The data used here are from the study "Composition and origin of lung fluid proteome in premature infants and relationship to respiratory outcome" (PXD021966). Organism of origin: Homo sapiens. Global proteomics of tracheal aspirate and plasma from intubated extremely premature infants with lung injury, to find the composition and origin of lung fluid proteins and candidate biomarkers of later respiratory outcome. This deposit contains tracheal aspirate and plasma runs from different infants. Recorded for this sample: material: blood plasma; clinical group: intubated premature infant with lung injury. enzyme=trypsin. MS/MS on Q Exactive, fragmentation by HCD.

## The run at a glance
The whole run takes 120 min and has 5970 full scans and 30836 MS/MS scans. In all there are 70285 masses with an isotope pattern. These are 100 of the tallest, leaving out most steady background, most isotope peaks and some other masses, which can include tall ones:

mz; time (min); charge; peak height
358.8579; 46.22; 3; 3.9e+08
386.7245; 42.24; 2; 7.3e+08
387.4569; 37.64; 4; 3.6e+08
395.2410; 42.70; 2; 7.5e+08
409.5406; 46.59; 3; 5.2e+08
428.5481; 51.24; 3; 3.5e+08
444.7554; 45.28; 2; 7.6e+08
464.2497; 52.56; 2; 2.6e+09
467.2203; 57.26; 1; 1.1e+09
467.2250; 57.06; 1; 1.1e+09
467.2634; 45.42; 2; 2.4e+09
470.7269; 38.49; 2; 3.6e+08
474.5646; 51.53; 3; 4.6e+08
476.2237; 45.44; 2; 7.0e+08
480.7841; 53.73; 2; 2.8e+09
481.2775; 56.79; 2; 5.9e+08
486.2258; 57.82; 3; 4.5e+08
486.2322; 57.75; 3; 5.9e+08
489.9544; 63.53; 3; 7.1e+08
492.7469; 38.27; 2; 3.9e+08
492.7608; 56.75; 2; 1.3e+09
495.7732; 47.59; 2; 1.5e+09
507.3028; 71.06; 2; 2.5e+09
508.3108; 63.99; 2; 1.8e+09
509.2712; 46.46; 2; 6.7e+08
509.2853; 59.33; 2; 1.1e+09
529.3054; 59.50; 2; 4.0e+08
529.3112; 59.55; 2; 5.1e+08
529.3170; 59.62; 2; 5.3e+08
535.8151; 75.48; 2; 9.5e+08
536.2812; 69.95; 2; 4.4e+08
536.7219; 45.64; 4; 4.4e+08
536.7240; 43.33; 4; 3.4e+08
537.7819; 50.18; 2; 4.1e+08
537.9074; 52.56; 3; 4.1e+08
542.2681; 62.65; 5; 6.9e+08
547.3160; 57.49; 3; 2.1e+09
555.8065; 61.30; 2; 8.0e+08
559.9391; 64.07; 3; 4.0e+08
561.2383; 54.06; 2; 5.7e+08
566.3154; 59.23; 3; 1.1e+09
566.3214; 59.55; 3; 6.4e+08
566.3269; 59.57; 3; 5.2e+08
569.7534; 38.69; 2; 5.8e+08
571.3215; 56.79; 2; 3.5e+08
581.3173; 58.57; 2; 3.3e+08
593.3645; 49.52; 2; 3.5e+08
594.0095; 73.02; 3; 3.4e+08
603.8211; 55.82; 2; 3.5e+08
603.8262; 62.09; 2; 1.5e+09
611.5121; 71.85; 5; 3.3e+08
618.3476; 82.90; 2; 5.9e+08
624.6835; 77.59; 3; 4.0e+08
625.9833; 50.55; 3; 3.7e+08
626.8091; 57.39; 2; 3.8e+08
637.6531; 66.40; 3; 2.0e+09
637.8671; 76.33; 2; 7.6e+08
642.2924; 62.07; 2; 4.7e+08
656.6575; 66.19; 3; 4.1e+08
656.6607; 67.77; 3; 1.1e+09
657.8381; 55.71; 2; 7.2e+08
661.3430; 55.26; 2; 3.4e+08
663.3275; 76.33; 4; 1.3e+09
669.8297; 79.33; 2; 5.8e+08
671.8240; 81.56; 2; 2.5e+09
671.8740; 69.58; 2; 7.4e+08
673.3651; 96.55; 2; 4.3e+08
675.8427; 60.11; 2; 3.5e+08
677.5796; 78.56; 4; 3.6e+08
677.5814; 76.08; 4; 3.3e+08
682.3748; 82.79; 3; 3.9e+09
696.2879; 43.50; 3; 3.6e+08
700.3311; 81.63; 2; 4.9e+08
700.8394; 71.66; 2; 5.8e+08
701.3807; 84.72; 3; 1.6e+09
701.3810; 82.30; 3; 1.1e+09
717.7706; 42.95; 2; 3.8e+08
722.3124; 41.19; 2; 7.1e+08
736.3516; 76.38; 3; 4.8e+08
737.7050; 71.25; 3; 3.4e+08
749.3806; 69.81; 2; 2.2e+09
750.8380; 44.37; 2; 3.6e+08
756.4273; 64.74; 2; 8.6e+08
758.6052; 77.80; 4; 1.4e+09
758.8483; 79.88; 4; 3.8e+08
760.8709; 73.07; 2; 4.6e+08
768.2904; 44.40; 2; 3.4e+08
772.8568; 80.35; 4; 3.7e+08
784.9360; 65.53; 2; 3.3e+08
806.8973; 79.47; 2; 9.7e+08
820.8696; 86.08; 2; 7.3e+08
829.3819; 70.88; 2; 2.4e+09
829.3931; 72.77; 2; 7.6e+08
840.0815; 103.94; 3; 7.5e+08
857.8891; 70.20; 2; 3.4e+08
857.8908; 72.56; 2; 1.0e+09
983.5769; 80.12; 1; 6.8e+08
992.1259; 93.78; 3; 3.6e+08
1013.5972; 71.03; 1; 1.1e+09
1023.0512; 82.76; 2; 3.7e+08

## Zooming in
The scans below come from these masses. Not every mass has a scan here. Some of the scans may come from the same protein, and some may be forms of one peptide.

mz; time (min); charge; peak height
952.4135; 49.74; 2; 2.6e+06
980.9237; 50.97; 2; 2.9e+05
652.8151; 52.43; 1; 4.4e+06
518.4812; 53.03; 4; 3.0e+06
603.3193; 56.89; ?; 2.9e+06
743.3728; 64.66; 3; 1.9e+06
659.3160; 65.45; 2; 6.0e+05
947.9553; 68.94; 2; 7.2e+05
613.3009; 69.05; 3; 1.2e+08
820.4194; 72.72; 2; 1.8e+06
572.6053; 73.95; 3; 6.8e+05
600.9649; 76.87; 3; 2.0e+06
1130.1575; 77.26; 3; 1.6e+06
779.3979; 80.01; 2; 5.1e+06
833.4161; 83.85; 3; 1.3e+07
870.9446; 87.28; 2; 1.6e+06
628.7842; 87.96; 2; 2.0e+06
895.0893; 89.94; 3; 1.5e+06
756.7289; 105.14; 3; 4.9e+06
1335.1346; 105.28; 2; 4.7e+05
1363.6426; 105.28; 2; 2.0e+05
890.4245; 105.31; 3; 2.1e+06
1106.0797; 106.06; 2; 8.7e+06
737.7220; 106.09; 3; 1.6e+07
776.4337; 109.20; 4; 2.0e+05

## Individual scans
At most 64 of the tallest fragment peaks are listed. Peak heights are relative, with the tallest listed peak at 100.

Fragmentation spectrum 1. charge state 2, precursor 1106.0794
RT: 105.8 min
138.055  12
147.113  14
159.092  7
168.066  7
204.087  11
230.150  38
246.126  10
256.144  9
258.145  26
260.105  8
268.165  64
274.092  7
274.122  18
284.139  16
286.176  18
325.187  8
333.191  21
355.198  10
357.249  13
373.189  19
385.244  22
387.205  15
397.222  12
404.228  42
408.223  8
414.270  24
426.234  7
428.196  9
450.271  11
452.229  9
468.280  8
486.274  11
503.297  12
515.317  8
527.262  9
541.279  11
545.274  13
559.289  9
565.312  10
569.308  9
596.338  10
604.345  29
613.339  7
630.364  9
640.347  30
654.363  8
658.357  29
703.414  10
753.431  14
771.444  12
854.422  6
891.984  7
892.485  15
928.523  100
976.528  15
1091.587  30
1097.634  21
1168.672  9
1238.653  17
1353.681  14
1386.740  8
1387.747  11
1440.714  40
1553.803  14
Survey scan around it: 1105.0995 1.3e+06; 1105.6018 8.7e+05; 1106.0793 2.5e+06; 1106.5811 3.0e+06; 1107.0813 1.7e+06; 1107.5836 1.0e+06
Call: ATLVC(+57.02)LISDFYPGAVTVAWK 0.99
Peaks accounted for: 928.523 [y9], 268.165 [b3-H2O], 404.228 [y3], 1440.714 [y13], 1091.587 [y10], 640.347 [b6-H2O], 604.345 [y5], 658.357 [b6], 385.244 [b4], 333.191 [y2], 373.189 [internal LVC(+57.02)], 286.176 [b3], 274.122 [internal C(+57.02)L], 1238.653 [y11], 387.205 [y3-NH3], 147.113 [y1], 753.431 [b7-H2O], 1553.803 [y14], 1353.681 [y12], 357.249 [a4], 545.274 [b5], 503.297 [y4], 771.444 [b7], 486.274 [y4-NH3], 703.414 [y6], 246.126 [internal C(+57.02)L-CO], 527.262 [b5-H2O], 630.364 [a6], 325.187 [internal PGAV], 260.105 [internal VC(+57.02)], 159.092 [immonium W], 426.234 [internal PGAVT]

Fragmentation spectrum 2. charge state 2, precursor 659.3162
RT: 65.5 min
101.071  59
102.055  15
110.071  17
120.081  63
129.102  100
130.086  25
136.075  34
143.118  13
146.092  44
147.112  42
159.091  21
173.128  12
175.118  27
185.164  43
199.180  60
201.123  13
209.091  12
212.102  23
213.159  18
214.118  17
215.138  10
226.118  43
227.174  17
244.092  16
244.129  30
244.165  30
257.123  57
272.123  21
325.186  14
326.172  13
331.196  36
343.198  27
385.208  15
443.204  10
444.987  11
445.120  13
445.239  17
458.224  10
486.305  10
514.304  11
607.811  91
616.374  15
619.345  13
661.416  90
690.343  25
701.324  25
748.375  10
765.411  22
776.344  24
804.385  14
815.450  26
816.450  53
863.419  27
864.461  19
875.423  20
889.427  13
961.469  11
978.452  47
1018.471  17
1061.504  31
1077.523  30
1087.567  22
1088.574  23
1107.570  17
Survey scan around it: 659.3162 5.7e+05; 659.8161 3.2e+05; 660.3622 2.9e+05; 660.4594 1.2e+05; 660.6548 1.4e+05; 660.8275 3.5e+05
Call: (+57.02)-AQWANPFDPSK 0.70
Peaks accounted for: 129.102 [y1-H2O], 120.081 [immonium F], 101.071 [a1], 257.123 [b2], 147.112 [y1], 331.196 [y3], 1061.504 [y9], 690.343 [y6], 130.086 [y1-NH3], 159.091 [immonium W], 875.423 [y8], 804.385 [y7], 443.204 [b3]

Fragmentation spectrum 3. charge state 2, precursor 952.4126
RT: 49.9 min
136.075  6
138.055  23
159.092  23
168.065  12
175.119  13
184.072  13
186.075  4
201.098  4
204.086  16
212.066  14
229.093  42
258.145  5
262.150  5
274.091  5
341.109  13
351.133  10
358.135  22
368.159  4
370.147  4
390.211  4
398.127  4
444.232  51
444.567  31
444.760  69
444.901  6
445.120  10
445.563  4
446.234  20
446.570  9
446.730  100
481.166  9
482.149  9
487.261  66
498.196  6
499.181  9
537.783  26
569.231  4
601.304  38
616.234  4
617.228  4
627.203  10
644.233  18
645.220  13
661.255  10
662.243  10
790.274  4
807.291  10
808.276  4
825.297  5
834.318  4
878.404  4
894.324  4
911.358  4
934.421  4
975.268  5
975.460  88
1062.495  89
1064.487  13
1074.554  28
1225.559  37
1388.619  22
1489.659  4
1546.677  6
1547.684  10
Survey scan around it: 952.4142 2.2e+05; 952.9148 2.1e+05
Call: NNEGTYYSPNYNPQSR 0.99
Peaks accounted for: 1062.495 [y9], 975.460 [y8], 487.261 [y4], 229.093 [b2], 601.304 [y5], 1225.559 [y10], 358.135 [b3], 1388.619 [y11], 212.066 [b2-NH3], 175.119 [y1], 341.109 [b3-NH3], 1547.684 [y13+i], 661.255 [b6-H2O], 662.243 [b6-NH3], 499.181 [b5-NH3], 136.075 [immonium Y], 498.196 [b5-H2O], 1546.677 [y13], 825.297 [b7-NH3], 262.150 [y2], 398.127 [b4-NH3], 201.098 [a2], 390.211 [y3], 1489.659 [y12], 911.358 [b8-H2O], 878.404 [y7]

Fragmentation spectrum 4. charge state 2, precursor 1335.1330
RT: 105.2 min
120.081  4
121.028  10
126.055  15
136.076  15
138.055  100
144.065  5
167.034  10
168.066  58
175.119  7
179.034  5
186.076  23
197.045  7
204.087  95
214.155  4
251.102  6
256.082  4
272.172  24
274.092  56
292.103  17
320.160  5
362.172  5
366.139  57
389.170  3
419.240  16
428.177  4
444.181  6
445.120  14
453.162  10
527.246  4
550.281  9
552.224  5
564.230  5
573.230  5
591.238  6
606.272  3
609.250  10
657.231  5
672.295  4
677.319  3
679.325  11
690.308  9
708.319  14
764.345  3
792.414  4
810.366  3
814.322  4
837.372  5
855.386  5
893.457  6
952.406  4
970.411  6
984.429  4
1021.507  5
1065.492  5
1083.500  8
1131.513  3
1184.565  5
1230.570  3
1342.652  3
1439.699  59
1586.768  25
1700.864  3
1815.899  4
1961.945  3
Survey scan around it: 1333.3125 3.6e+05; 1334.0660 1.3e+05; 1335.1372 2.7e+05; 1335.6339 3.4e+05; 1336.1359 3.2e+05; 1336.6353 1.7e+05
Call: GVYSSDVFDIFPGTYQTLEMFPR 0.99
Peaks accounted for: 1439.699 [y12], 1586.768 [y13], 272.172 [y2], 419.240 [y3], 136.076 [immonium Y], 708.319 [b7], 679.325 [y5], 453.162 [internal YSSD], 609.250 [b6], 690.308 [b7-H2O], 550.281 [y4], 1083.500 [b10], 175.119 [y1], 893.457 [y7], 591.238 [b6-H2O], 970.411 [b9], 855.386 [b8], 320.160 [b3], 1065.492 [b10-H2O], 1021.507 [y8], 837.372 [b8-H2O], 362.172 [internal DVF], 792.414 [y6], 952.406 [b9-H2O], 120.081 [immonium F], 1342.652 [y11], 389.170 [internal SSDV], 1230.570 [b11], 1961.945 [y16]

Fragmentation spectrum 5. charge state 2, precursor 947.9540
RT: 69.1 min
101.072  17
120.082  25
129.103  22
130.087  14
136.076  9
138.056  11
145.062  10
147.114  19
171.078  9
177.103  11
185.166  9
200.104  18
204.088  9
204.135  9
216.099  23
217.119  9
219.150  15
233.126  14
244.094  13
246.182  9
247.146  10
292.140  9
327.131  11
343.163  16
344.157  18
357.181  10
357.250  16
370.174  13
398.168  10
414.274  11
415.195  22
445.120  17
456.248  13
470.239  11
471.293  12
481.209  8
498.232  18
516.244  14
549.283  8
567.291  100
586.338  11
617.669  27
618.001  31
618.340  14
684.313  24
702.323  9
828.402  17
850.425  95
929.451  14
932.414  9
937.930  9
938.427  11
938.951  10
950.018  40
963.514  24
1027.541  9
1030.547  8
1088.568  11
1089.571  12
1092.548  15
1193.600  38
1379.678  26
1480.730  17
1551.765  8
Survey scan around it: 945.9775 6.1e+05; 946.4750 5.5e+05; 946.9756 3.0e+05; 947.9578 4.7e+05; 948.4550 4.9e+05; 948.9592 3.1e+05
Call: SGAQATWTELPWPH(+57.02)EK 0.55; else SGAQATWTELPWPHE(+57.02)K 0.20
Peaks accounted for (best match): 567.291 [y4], 850.425 [y6], 1193.600 [y9], 1379.678 [y10], 963.514 [y7], 684.313 [b7-H2O], 216.099 [b3], 129.103 [y1-H2O], 415.195 [b5], 147.114 [y1], 344.157 [b4], 200.104 [internal AQ], 498.232 [b6-H2O], 101.072 [immonium Q], 1480.730 [y11], 1092.548 [y8], 130.087 [y1-NH3], 516.244 [b6], 327.131 [b4-NH3], 470.239 [y3], 145.062 [b2], 938.951 [precursor-H2O^2], 398.168 [b5-NH3], 292.140 [internal PH(+57.02)], 702.323 [b7], 932.414 [b9], 1551.765 [y12], 549.283 [y4-H2O]

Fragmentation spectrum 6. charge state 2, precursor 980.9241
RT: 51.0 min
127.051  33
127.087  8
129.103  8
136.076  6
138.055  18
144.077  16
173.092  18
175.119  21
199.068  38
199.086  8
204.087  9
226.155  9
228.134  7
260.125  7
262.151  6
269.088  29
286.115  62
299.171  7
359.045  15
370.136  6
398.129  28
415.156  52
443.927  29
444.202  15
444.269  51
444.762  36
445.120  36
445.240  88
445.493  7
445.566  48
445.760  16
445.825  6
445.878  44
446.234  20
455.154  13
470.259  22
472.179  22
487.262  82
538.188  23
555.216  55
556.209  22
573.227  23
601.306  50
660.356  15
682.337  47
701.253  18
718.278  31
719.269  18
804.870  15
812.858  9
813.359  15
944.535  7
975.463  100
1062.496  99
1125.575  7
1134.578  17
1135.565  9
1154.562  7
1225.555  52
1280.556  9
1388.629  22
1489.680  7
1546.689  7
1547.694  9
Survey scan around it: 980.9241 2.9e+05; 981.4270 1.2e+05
Relative to scan 3, the neutral mass is about 57.02 Da heavier. Shared peaks include that scan's y4, y5, y8, y9, y10, y11, y12 and y13. Moved by the same mass: that scan's b2 to 286.115, b3 to 415.156.
Call: (+57.02)-NNEGTYYSPNYNPQSR 0.55
Peaks accounted for: 975.463 [y8], 1062.496 [y9], 487.262 [y4], 286.115 [b2], 555.216 [b5-H2O], 1225.555 [y10], 415.156 [b3], 601.306 [y5], 718.278 [b6-H2O], 269.088 [b2-NH3], 398.129 [b3-NH3], 573.227 [b5], 1388.629 [y11], 472.179 [b4], 175.119 [y1], 719.269 [b6-NH3], 144.077 [a1], 455.154 [b4-NH3], 1547.694 [y13+i], 1489.680 [y12], 1546.689 [y13], 262.151 [y2], 136.076 [immonium Y]

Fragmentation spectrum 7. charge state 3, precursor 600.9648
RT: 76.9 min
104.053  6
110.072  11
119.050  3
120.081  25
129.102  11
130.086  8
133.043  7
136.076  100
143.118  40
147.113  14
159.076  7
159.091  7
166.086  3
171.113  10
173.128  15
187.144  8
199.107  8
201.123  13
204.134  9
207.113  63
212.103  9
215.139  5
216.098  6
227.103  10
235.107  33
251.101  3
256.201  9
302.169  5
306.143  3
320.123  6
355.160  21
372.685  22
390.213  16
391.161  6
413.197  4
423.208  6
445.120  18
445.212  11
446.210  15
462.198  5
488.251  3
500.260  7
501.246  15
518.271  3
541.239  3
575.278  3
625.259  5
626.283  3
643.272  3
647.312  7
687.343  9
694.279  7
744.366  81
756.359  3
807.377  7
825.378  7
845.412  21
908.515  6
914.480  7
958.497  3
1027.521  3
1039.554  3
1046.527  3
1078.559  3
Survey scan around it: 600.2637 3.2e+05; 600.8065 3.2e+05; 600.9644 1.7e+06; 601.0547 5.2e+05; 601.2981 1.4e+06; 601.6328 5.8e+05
Call: no confident match

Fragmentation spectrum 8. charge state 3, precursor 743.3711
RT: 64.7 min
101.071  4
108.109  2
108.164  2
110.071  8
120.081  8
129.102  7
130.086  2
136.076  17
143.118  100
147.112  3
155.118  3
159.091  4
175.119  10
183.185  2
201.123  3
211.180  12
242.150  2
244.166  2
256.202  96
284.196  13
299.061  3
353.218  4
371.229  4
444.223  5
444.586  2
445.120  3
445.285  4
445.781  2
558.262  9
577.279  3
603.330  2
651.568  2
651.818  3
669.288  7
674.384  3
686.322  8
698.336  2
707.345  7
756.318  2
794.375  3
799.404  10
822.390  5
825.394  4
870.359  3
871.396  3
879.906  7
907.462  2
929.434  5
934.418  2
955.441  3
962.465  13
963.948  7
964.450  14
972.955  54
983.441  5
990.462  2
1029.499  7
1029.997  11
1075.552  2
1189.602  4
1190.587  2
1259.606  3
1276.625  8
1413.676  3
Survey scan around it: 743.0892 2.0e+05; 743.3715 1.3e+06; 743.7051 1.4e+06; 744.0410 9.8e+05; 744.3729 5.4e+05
Call: (+57.02)-LISVDTEHSNIYLQNGPDR 0.85
Peaks accounted for: 143.118 [a1], 256.202 [a2], 972.955 [y17^2], 136.076 [immonium Y], 964.450 [y17-NH3^2], 284.196 [b2], 962.465 [y8], 1029.997 [y18^2+i], 799.404 [y7], 175.119 [y1], 558.262 [y5], 686.322 [y6], 1276.625 [y11], 110.071 [immonium H], 1029.499 [y18^2], 707.345 [y12^2], 669.288 [y6-NH3], 879.906 [y15^2], 963.948 [y17-H2O^2], 444.223 [y4], 822.390 [y14^2], 929.434 [y16^2], 353.218 [b3-H2O], 101.071 [immonium Q], 1189.602 [y10], 371.229 [b3], 871.396 [y15-NH3^2], 577.279 [b10^2], 1413.676 [y12], 1259.606 [y11-NH3], 201.123 [internal IS], 1075.552 [y9], 698.336 [y12-H2O^2], 242.150 [internal LQ]

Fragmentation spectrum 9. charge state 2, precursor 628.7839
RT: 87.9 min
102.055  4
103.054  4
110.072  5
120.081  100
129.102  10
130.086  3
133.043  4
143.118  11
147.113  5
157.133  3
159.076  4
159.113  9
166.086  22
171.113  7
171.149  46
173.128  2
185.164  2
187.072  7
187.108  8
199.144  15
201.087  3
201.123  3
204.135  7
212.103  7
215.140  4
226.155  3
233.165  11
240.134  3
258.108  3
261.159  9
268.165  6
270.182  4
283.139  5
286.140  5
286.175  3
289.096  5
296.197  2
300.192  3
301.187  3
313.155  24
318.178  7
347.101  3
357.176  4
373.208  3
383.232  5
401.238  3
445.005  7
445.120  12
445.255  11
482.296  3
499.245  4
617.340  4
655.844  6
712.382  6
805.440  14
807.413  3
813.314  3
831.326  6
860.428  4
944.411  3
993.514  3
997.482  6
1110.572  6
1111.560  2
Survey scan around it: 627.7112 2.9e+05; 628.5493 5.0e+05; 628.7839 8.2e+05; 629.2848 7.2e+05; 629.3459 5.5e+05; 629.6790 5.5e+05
Call: GEC(+57.02)QAEGVLFF 0.99
Peaks accounted for: 120.081 [immonium F], 313.155 [y2], 166.086 [y1], 187.072 [b2], 831.326 [b8], 286.140 [internal EGV], 270.182 [internal GVL], 159.076 [a2], 357.176 [internal AEGV], 133.043 [immonium C(cam)], 102.055 [immonium E], 258.108 [internal AEG], 944.411 [b9], 813.314 [b8-H2O], 347.101 [b3]

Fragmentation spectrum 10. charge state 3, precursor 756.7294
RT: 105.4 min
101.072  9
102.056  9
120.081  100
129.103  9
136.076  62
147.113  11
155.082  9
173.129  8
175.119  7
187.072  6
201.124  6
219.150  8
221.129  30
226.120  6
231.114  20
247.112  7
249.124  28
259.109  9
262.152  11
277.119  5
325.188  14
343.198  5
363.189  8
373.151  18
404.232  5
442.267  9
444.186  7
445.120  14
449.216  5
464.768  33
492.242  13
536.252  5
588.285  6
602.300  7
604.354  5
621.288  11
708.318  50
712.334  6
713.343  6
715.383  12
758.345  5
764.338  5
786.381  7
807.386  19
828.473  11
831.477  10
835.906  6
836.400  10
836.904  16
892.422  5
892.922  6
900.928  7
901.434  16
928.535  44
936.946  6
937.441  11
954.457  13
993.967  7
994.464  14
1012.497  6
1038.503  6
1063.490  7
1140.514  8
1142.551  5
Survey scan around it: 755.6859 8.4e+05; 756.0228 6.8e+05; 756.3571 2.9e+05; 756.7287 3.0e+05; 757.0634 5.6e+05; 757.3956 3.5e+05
Relative to scan 1, this peptide measures about 57.02 Da heavier. Recurring here: scan 1's y1, y3, y5 and y9. Shifted by that mass: that scan's b3 to 343.198, b4 to 442.267, b5 to 602.300, b6 to 715.383, b7 to 828.473.
Call: (+57.02)-ATLVC(+57.02)LISDFYPGAVTVAWK 0.60
Peaks accounted for: 120.081 [immonium F], 136.076 [immonium Y], 928.535 [y9], 464.768 [y9^2], 325.188 [b3-H2O], 715.383 [b6], 147.113 [y1], 828.473 [b7], 831.477 [y8], 129.103 [y1-H2O], 442.267 [b4], 101.072 [a1], 155.082 [internal PG], 173.129 [internal IS-CO], 602.300 [b5], 226.120 [internal PGA], 201.124 [internal IS], 604.354 [y5], 404.232 [y3], 343.198 [b3]

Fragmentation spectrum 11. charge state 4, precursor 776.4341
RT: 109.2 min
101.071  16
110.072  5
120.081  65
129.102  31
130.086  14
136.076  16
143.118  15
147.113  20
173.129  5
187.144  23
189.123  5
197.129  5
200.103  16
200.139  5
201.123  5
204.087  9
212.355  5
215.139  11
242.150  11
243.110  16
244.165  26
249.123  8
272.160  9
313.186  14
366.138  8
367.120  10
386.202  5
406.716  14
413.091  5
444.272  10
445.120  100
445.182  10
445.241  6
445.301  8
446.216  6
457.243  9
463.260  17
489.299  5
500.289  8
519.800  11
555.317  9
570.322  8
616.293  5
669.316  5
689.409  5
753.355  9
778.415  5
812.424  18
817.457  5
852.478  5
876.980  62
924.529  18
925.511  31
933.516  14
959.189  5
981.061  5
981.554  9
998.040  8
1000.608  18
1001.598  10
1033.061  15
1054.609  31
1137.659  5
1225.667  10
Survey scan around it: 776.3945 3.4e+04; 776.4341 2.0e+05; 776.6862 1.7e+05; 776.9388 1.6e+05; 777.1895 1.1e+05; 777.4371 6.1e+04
Call: (+57.02)-TLNLAQNLLAQLPEELFHPLTSLQTLK 0.45
Peaks accounted for: 120.081 [immonium F], 876.980 [y15^2], 129.102 [y1-H2O], 925.511 [b8], 244.165 [a2], 147.113 [y1], 1000.608 [y9], 812.424 [b7], 924.529 [y16-H2O^2], 101.071 [immonium Q], 1033.061 [y18^2], 130.086 [y1-NH3], 933.516 [y16^2], 313.186 [internal LAQ], 753.355 [internal PEELFH], 272.160 [b2], 570.322 [b5], 689.409 [y6], 616.293 [internal PEELF], 386.202 [b3], 1137.659 [y10], 110.072 [immonium H], 489.299 [y4]

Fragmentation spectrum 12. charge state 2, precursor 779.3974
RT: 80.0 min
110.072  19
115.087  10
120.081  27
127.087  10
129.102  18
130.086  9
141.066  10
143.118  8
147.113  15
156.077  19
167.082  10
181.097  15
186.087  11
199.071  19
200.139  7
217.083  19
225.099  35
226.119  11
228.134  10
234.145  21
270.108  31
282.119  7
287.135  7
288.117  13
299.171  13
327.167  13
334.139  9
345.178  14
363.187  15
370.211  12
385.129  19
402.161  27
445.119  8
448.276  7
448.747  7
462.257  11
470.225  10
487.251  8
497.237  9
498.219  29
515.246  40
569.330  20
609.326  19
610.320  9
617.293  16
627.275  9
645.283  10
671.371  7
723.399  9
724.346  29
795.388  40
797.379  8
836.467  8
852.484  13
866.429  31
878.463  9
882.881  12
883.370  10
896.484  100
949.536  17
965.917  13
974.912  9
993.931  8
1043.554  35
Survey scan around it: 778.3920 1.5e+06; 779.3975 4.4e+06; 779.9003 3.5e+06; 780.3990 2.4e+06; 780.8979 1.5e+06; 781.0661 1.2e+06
Call: DTANLFPQTSLTLH 0.99
Peaks accounted for: 896.484 [y8], 515.246 [b5], 1043.554 [y9], 270.108 [b3-H2O], 498.219 [b5-NH3], 402.161 [b4], 120.081 [immonium F], 110.072 [immonium H], 199.071 [b2-H2O], 385.129 [b4-NH3], 156.077 [y1], 217.083 [b2], 327.167 [internal PQT], 299.171 [internal ANL], 288.117 [b3], 370.211 [y3], 226.119 [internal PQ], 186.087 [internal AN], 645.283 [b6-NH3], 228.134 [internal NL], 497.237 [b5-H2O], 878.463 [y8-H2O], 487.251 [a5], 448.747 [y8^2], 671.371 [y6], 200.139 [internal NL-CO], 287.135 [internal TAN]

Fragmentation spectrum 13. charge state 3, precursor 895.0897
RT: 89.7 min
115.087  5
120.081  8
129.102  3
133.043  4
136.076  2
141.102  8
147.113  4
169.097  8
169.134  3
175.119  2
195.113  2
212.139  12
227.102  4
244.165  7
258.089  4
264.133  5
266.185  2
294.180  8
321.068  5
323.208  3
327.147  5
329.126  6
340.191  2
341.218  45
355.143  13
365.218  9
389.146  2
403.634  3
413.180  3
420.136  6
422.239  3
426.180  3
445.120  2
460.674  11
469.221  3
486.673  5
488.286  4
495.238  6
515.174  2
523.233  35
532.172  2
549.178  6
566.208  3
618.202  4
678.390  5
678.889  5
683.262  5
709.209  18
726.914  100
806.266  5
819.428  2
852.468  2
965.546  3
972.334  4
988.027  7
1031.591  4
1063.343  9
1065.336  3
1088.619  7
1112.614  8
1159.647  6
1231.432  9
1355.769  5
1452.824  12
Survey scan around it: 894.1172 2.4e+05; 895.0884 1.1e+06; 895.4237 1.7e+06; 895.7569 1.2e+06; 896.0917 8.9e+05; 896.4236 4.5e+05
Call: C(+57.02)C(+57.02)VEC(+57.02)PPC(+57.02)PAPPVAGPSVFLFPPK 0.99
Peaks accounted for: 726.914 [y14^2], 341.218 [y3], 523.233 [internal PPC(+57.02)PA], 709.209 [b5], 355.143 [internal C(+57.02)PP], 1452.824 [y14], 1063.343 [b8], 1231.432 [b10], 365.218 [internal APPV], 141.102 [internal PA-CO], 294.180 [internal PPV], 120.081 [immonium F], 169.097 [internal PA], 244.165 [y2], 988.027 [y19^2], 1088.619 [y10], 1159.647 [y11], 549.178 [b4], 329.126 [internal C(+57.02)PA], 420.136 [b3], 678.889 [y13^2+i], 321.068 [b2], 1355.769 [y13], 678.390 [y13^2], 806.266 [b6], 1031.591 [y9], 258.089 [internal C(+57.02)P], 147.113 [y1], 133.043 [a1], 488.286 [y4], 422.239 [internal PPVAG], 129.102 [y1-H2O], 426.180 [internal PC(+57.02)PA], 323.208 [y3-H2O], 195.113 [internal PP], 389.146 [internal C(+57.02)VE], 515.174 [internal C(+57.02)PPC(+57.02)]

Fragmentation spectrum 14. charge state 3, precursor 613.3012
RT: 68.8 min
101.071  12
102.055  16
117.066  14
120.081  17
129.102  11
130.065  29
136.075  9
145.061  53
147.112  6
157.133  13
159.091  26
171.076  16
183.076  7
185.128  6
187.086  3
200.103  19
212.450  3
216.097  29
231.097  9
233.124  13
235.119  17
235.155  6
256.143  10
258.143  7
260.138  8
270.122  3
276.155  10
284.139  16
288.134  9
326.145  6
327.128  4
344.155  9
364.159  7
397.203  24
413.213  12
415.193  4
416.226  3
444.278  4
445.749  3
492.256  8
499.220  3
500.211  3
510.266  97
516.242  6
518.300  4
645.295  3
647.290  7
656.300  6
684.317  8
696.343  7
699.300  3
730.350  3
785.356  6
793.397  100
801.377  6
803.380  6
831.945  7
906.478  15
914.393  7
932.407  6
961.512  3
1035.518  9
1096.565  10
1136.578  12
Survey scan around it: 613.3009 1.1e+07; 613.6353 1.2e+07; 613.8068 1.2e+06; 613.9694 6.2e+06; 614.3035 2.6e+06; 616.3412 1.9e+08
Call: SGAQATWTELPWPHEK 0.99
Peaks accounted for: 793.397 [y6], 510.266 [y4], 145.061 [b2], 216.097 [b3], 159.091 [immonium W], 397.203 [y6^2], 200.103 [internal AQ], 235.119 [internal PH], 102.055 [immonium E], 284.139 [internal PW], 906.478 [y7], 117.066 [a2], 101.071 [immonium Q], 1136.578 [y9], 413.213 [y3], 129.102 [y1-H2O], 256.143 [internal PW-CO], 276.155 [y2], 1035.518 [y8], 344.155 [b4], 288.134 [internal TW], 231.097 [internal TE], 492.256 [y4-H2O], 260.138 [internal TW-CO], 684.317 [b7-H2O], 696.343 [y5], 914.393 [b9-H2O], 364.159 [internal PHE], 258.143 [y2-H2O], 647.290 [internal PWPHE], 932.407 [b9], 785.356 [b8-H2O], 147.112 [y1], 326.145 [b4-H2O], 516.242 [b6], 415.193 [b5], 327.128 [b4-NH3], 499.220 [b6-NH3], 270.122 [internal TW-H2O]

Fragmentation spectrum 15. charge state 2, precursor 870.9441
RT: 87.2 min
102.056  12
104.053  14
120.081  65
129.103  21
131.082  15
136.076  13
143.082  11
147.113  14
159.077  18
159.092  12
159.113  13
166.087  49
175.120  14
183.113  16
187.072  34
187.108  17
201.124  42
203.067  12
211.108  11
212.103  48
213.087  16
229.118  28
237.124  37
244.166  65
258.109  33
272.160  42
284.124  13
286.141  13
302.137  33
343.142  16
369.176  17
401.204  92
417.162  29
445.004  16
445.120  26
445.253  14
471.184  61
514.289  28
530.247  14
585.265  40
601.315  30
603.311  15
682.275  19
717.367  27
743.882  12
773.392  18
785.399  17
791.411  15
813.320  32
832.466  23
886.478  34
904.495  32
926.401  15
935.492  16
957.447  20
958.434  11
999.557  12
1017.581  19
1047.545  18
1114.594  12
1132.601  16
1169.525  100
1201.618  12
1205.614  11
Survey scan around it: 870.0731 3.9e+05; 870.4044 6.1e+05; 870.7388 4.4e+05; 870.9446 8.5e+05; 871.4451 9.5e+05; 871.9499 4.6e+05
Call: EVGTPHGIILDSVDAAF 0.99
Peaks accounted for: 120.081 [immonium F], 166.087 [y1], 201.124 [a2], 237.124 [y2], 886.478 [b9-H2O], 302.137 [internal DSV], 258.109 [internal DAA], 904.495 [b9], 601.315 [b12-H2O^2], 417.162 [internal DSVD], 229.118 [b2], 717.367 [b14^2], 1017.581 [b10], 773.392 [b8-H2O], 369.176 [b4-H2O], 1132.601 [b11], 791.411 [b8], 284.124 [internal DSV-H2O], 286.141 [b3], 743.882 [b15-H2O^2], 102.056 [a1], 999.557 [b10-H2O], 1114.594 [b11-H2O], 1201.618 [b12-H2O], 211.108 [b2-H2O]

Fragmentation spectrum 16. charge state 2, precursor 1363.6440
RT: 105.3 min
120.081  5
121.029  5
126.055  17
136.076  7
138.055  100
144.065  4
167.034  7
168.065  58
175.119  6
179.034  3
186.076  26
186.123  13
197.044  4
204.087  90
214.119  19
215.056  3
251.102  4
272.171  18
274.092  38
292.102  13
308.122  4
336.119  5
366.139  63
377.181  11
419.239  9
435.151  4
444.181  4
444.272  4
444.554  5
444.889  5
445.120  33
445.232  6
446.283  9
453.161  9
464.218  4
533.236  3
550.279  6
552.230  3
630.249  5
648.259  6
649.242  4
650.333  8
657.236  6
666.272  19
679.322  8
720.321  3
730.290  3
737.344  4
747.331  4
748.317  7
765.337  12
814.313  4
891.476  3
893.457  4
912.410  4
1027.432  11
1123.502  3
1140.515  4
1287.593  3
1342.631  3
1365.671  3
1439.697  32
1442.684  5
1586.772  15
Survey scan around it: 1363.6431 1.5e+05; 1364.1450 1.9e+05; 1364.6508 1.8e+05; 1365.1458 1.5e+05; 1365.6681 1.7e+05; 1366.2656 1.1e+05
Relative to scan 4, this peptide measures about 57.02 Da heavier. Recurring here: scan 4's y2, y3, y4, y5, y7, y11, y12 and y13. Moved by the same mass: that scan's b3 to 377.181, b6 to 666.272, b7 to 765.337, b8 to 912.410, b9 to 1027.432.
Call: (+57.02)-GVYSSDVFDIFPGTYQTLEMFPR 0.65
Peaks accounted for: 1439.697 [y12], 214.119 [b2], 666.272 [b6], 272.171 [y2], 1586.772 [y13], 186.123 [a2], 765.337 [b7], 377.181 [b3], 1027.432 [b9], 419.239 [y3], 453.161 [internal YSSD], 679.322 [y5], 136.076 [immonium Y], 648.259 [b6-H2O], 175.119 [y1], 550.279 [y4], 120.081 [immonium F], 1140.515 [b10], 747.331 [b7-H2O], 464.218 [b4], 893.457 [y7], 912.410 [b8], 737.344 [a7], 533.236 [b5-H2O], 1287.593 [b11], 1342.631 [y11]

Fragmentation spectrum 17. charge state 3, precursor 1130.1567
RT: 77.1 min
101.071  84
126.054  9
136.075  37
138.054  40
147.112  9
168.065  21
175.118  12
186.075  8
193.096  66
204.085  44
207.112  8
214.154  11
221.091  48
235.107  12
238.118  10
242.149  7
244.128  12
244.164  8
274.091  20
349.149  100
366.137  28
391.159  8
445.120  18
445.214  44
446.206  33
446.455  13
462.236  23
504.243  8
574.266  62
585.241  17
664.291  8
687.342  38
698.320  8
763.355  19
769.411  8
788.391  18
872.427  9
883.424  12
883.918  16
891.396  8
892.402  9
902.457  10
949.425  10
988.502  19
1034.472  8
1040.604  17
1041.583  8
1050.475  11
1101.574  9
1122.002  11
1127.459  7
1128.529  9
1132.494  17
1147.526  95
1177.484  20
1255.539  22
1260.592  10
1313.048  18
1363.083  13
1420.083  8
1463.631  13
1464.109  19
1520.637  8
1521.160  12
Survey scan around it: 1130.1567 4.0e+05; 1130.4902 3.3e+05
Call: YAASSYLSLTPEQWK plus O-linked sugar of composition HexNAc3Hex1NeuAc3 (+1644.577 Da), site not determined 0.90
Peaks accounted for: 101.071 [immonium Q], 204.085 [HexNAc oxonium], 138.054 [HexNAc fragment oxonium], 687.342 [y5], 136.075 [immonium Y], 366.137 [HexHexNAc oxonium], 168.065 [HexNAc-2H2O oxonium], 274.091 [NeuAc-H2O oxonium], 988.502 [y8], 788.391 [y6], 235.107 [b2], 1101.574 [y9], 872.427 [Y0^2], 147.112 [y1], 207.112 [a2], 186.075 [HexNAc-H2O oxonium]

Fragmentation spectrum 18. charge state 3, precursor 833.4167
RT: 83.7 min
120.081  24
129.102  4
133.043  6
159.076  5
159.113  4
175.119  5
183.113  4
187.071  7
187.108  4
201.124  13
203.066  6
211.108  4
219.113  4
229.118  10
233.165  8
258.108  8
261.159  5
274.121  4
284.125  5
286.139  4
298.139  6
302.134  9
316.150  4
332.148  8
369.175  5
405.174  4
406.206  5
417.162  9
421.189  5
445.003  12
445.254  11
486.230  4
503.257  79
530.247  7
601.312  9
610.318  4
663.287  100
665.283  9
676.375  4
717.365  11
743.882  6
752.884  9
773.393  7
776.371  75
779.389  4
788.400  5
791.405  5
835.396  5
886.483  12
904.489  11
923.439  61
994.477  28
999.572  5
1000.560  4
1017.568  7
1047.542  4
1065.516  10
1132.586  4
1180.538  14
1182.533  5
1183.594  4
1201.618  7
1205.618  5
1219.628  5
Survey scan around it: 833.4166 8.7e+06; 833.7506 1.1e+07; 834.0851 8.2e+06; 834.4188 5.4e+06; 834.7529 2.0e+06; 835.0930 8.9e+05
Against scan 15, this peptide measures about 757.35 Da heavier. Recurring here: that scan's b2, b3, b8, b9, b10, b11 and b14^2. Shifted by that mass: scan 15's y1 to 923.439 (y8 here), y2 to 994.477 (y9 here).
Call: EVGTPHGIILDSVDAAFIC(+57.02)PGSSR 0.99
Peaks accounted for: 663.287 [y6], 503.257 [y5], 776.371 [y7], 923.439 [y8], 994.477 [y9], 120.081 [immonium F], 1180.538 [y11], 201.124 [a2], 886.483 [b9-H2O], 904.489 [b9], 717.365 [b14^2], 229.118 [b2], 1065.516 [y10], 302.134 [internal DSV], 752.884 [b15^2], 601.312 [b12-H2O^2], 417.162 [internal DSVD], 258.108 [internal DAA], 332.148 [y6^2], 233.165 [internal FI-CO], 773.393 [b8-H2O], 187.071 [internal DA], 1201.618 [b12-H2O], 1017.568 [b10], 298.139 [internal LDS-H2O], 133.043 [immonium C(cam)], 743.882 [b15-H2O^2], 203.066 [internal DS], 369.175 [b4-H2O], 159.076 [internal GT], 261.159 [internal FI], 284.125 [internal DSV-H2O], 406.206 [y4], 788.400 [b16^2], 791.405 [b8], 175.119 [y1], 421.189 [internal FIC(+57.02)], 1219.628 [b12], 486.230 [y5-NH3], 286.139 [b3], 274.121 [internal IC(+57.02)], 1132.586 [b11], 211.108 [b2-H2O], 219.113 [internal AF], 187.108 [internal SV], 159.113 [internal SV-CO], 610.318 [b12^2], 316.150 [internal LDS], 405.174 [internal DAAF]

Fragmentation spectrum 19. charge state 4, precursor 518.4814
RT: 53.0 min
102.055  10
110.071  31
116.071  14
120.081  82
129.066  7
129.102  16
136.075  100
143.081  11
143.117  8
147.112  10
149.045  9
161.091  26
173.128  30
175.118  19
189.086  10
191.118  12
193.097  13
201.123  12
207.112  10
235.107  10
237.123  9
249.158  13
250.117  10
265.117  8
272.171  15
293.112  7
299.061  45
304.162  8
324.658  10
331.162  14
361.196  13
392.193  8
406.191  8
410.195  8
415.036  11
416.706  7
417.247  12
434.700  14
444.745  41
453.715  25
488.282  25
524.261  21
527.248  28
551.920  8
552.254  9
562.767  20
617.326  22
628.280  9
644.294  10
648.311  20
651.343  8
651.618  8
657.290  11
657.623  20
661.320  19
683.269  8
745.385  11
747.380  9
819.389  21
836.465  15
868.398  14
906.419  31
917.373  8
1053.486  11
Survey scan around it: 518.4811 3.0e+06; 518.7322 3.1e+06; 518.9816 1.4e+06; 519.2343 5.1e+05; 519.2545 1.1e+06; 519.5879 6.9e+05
Call: TSDNHGATYAFSGTHYWR 0.99
Peaks accounted for: 136.075 [immonium Y], 120.081 [immonium F], 110.071 [immonium H], 906.419 [y7], 527.248 [y8^2], 161.091 [a2], 453.715 [y7^2], 524.261 [y3], 819.389 [y6], 657.623 [y17^3+i], 562.767 [y9^2], 661.320 [y4], 175.118 [y1], 331.162 [y4^2], 361.196 [y2], 1053.486 [y8], 657.290 [y17^3], 207.112 [internal YA-CO], 644.294 [y10^2], 235.107 [internal YA], 189.086 [b2], 628.280 [y16^3], 237.123 [internal TY-CO], 552.254 [y14^3+i], 265.117 [internal TY], 410.195 [y6^2], 683.269 [b7], 551.920 [y14^3], 129.066 [internal GA]

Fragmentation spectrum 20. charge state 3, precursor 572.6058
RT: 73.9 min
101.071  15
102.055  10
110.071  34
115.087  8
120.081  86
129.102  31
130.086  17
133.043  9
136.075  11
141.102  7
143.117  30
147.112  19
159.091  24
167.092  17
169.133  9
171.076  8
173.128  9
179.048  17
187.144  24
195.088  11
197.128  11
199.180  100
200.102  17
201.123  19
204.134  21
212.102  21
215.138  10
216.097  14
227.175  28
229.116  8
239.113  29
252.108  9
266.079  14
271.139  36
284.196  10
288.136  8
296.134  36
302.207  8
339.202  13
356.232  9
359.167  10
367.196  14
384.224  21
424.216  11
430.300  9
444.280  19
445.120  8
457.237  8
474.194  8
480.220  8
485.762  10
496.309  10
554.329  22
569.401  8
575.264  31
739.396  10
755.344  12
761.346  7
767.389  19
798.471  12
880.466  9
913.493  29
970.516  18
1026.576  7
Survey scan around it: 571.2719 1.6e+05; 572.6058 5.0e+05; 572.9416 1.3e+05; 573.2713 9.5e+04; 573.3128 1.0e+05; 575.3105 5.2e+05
Call: (+57.02)-DHLGFQVTWPDESK 0.25; else DH(+57.02)LGFQVTWPDESK 0.10
Peaks accounted for (best match): 120.081 [immonium F], 110.071 [immonium H], 129.102 [y1-H2O], 575.264 [y5], 159.091 [immonium W], 212.102 [b3^2], 147.112 [y1], 130.086 [y1-NH3], 101.071 [immonium Q], 755.344 [b6], 102.055 [immonium E], 288.136 [y5^2], 480.220 [b4], 761.346 [y6]

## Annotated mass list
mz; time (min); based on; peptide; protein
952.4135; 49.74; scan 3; NNEGTYYSPNYNPQSR; CP
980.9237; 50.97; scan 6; (+57.02)-NNEGTYYSPNYNPQSR (uncertain); CP, if the peptide is right
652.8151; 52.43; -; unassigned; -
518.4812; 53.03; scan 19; TSDNHGATYAFSGTHYWR; HPX
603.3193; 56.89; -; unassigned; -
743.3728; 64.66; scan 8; (+57.02)-LISVDTEHSNIYLQNGPDR; CP
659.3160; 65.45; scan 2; (+57.02)-AQWANPFDPSK (uncertain); SERPINA7, if the peptide is right
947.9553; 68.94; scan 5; SGAQATWTELPWPH(+57.02)EK (uncertain); HPX, if the peptide is right
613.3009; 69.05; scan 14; SGAQATWTELPWPHEK; HPX
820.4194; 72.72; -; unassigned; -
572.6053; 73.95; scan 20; (+57.02)-DHLGFQVTWPDESK (only a guess); CPN2, if the peptide is right
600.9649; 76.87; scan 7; unassigned; -
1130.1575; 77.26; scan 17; YAASSYLSLTPEQWK plus O-linked sugar of composition HexNAc3Hex1NeuAc3 (+1644.577 Da), site not determined; Immunoglobulin lambda-1 light chain (P0DOX8) (or a close relative)
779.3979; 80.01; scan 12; DTANLFPQTSLTLH; CP
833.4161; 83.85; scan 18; EVGTPHGIILDSVDAAFIC(+57.02)PGSSR; HPX
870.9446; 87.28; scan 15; EVGTPHGIILDSVDAAF; HPX
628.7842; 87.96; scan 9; GEC(+57.02)QAEGVLFF; HPX
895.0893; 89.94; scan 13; C(+57.02)C(+57.02)VEC(+57.02)PPC(+57.02)PAPPVAGPSVFLFPPK; IGHG2
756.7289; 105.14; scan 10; (+57.02)-ATLVC(+57.02)LISDFYPGAVTVAWK (uncertain); Immunoglobulin lambda-1 light chain (P0DOX8) (or a close relative), if the peptide is right
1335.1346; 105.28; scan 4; GVYSSDVFDIFPGTYQTLEMFPR; CP
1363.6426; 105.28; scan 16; (+57.02)-GVYSSDVFDIFPGTYQTLEMFPR (uncertain); CP, if the peptide is right
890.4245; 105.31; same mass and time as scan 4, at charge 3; GVYSSDVFDIFPGTYQTLEMFPR; CP
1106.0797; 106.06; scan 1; ATLVC(+57.02)LISDFYPGAVTVAWK; Immunoglobulin lambda-1 light chain (P0DOX8) (or a close relative)
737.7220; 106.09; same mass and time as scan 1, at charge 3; ATLVC(+57.02)LISDFYPGAVTVAWK; Immunoglobulin lambda-1 light chain (P0DOX8) (or a close relative)
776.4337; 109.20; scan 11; (+57.02)-TLNLAQNLLAQLPEELFHPLTSLQTLK (only a guess); CPN2, if the peptide is right

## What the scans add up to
- Scans 1 and 17: 2 peptides of Immunoglobulin lambda-1 light chain (P0DOX8). These scans cover residues 134-153 and 176-190 of its 216 residues. Each could also come from a close relative. Scan 10 may belong here too.
- Scans 3, 4, 8 and 12: 4 peptides of Ceruloplasmin (CP, P00450). These scans cover residues 44-62, 485-500, 673-686 and 1009-1031 of its 1065 residues. Scans 6 and 16 may belong here too.
- Scans 9, 14, 15, 18 and 19: 5 peptides of Hemopexin (HPX, P02790). These scans cover residues 152-162, 267-284, 348-371 and 387-402 of its 462 residues. Scan 5 may belong here too.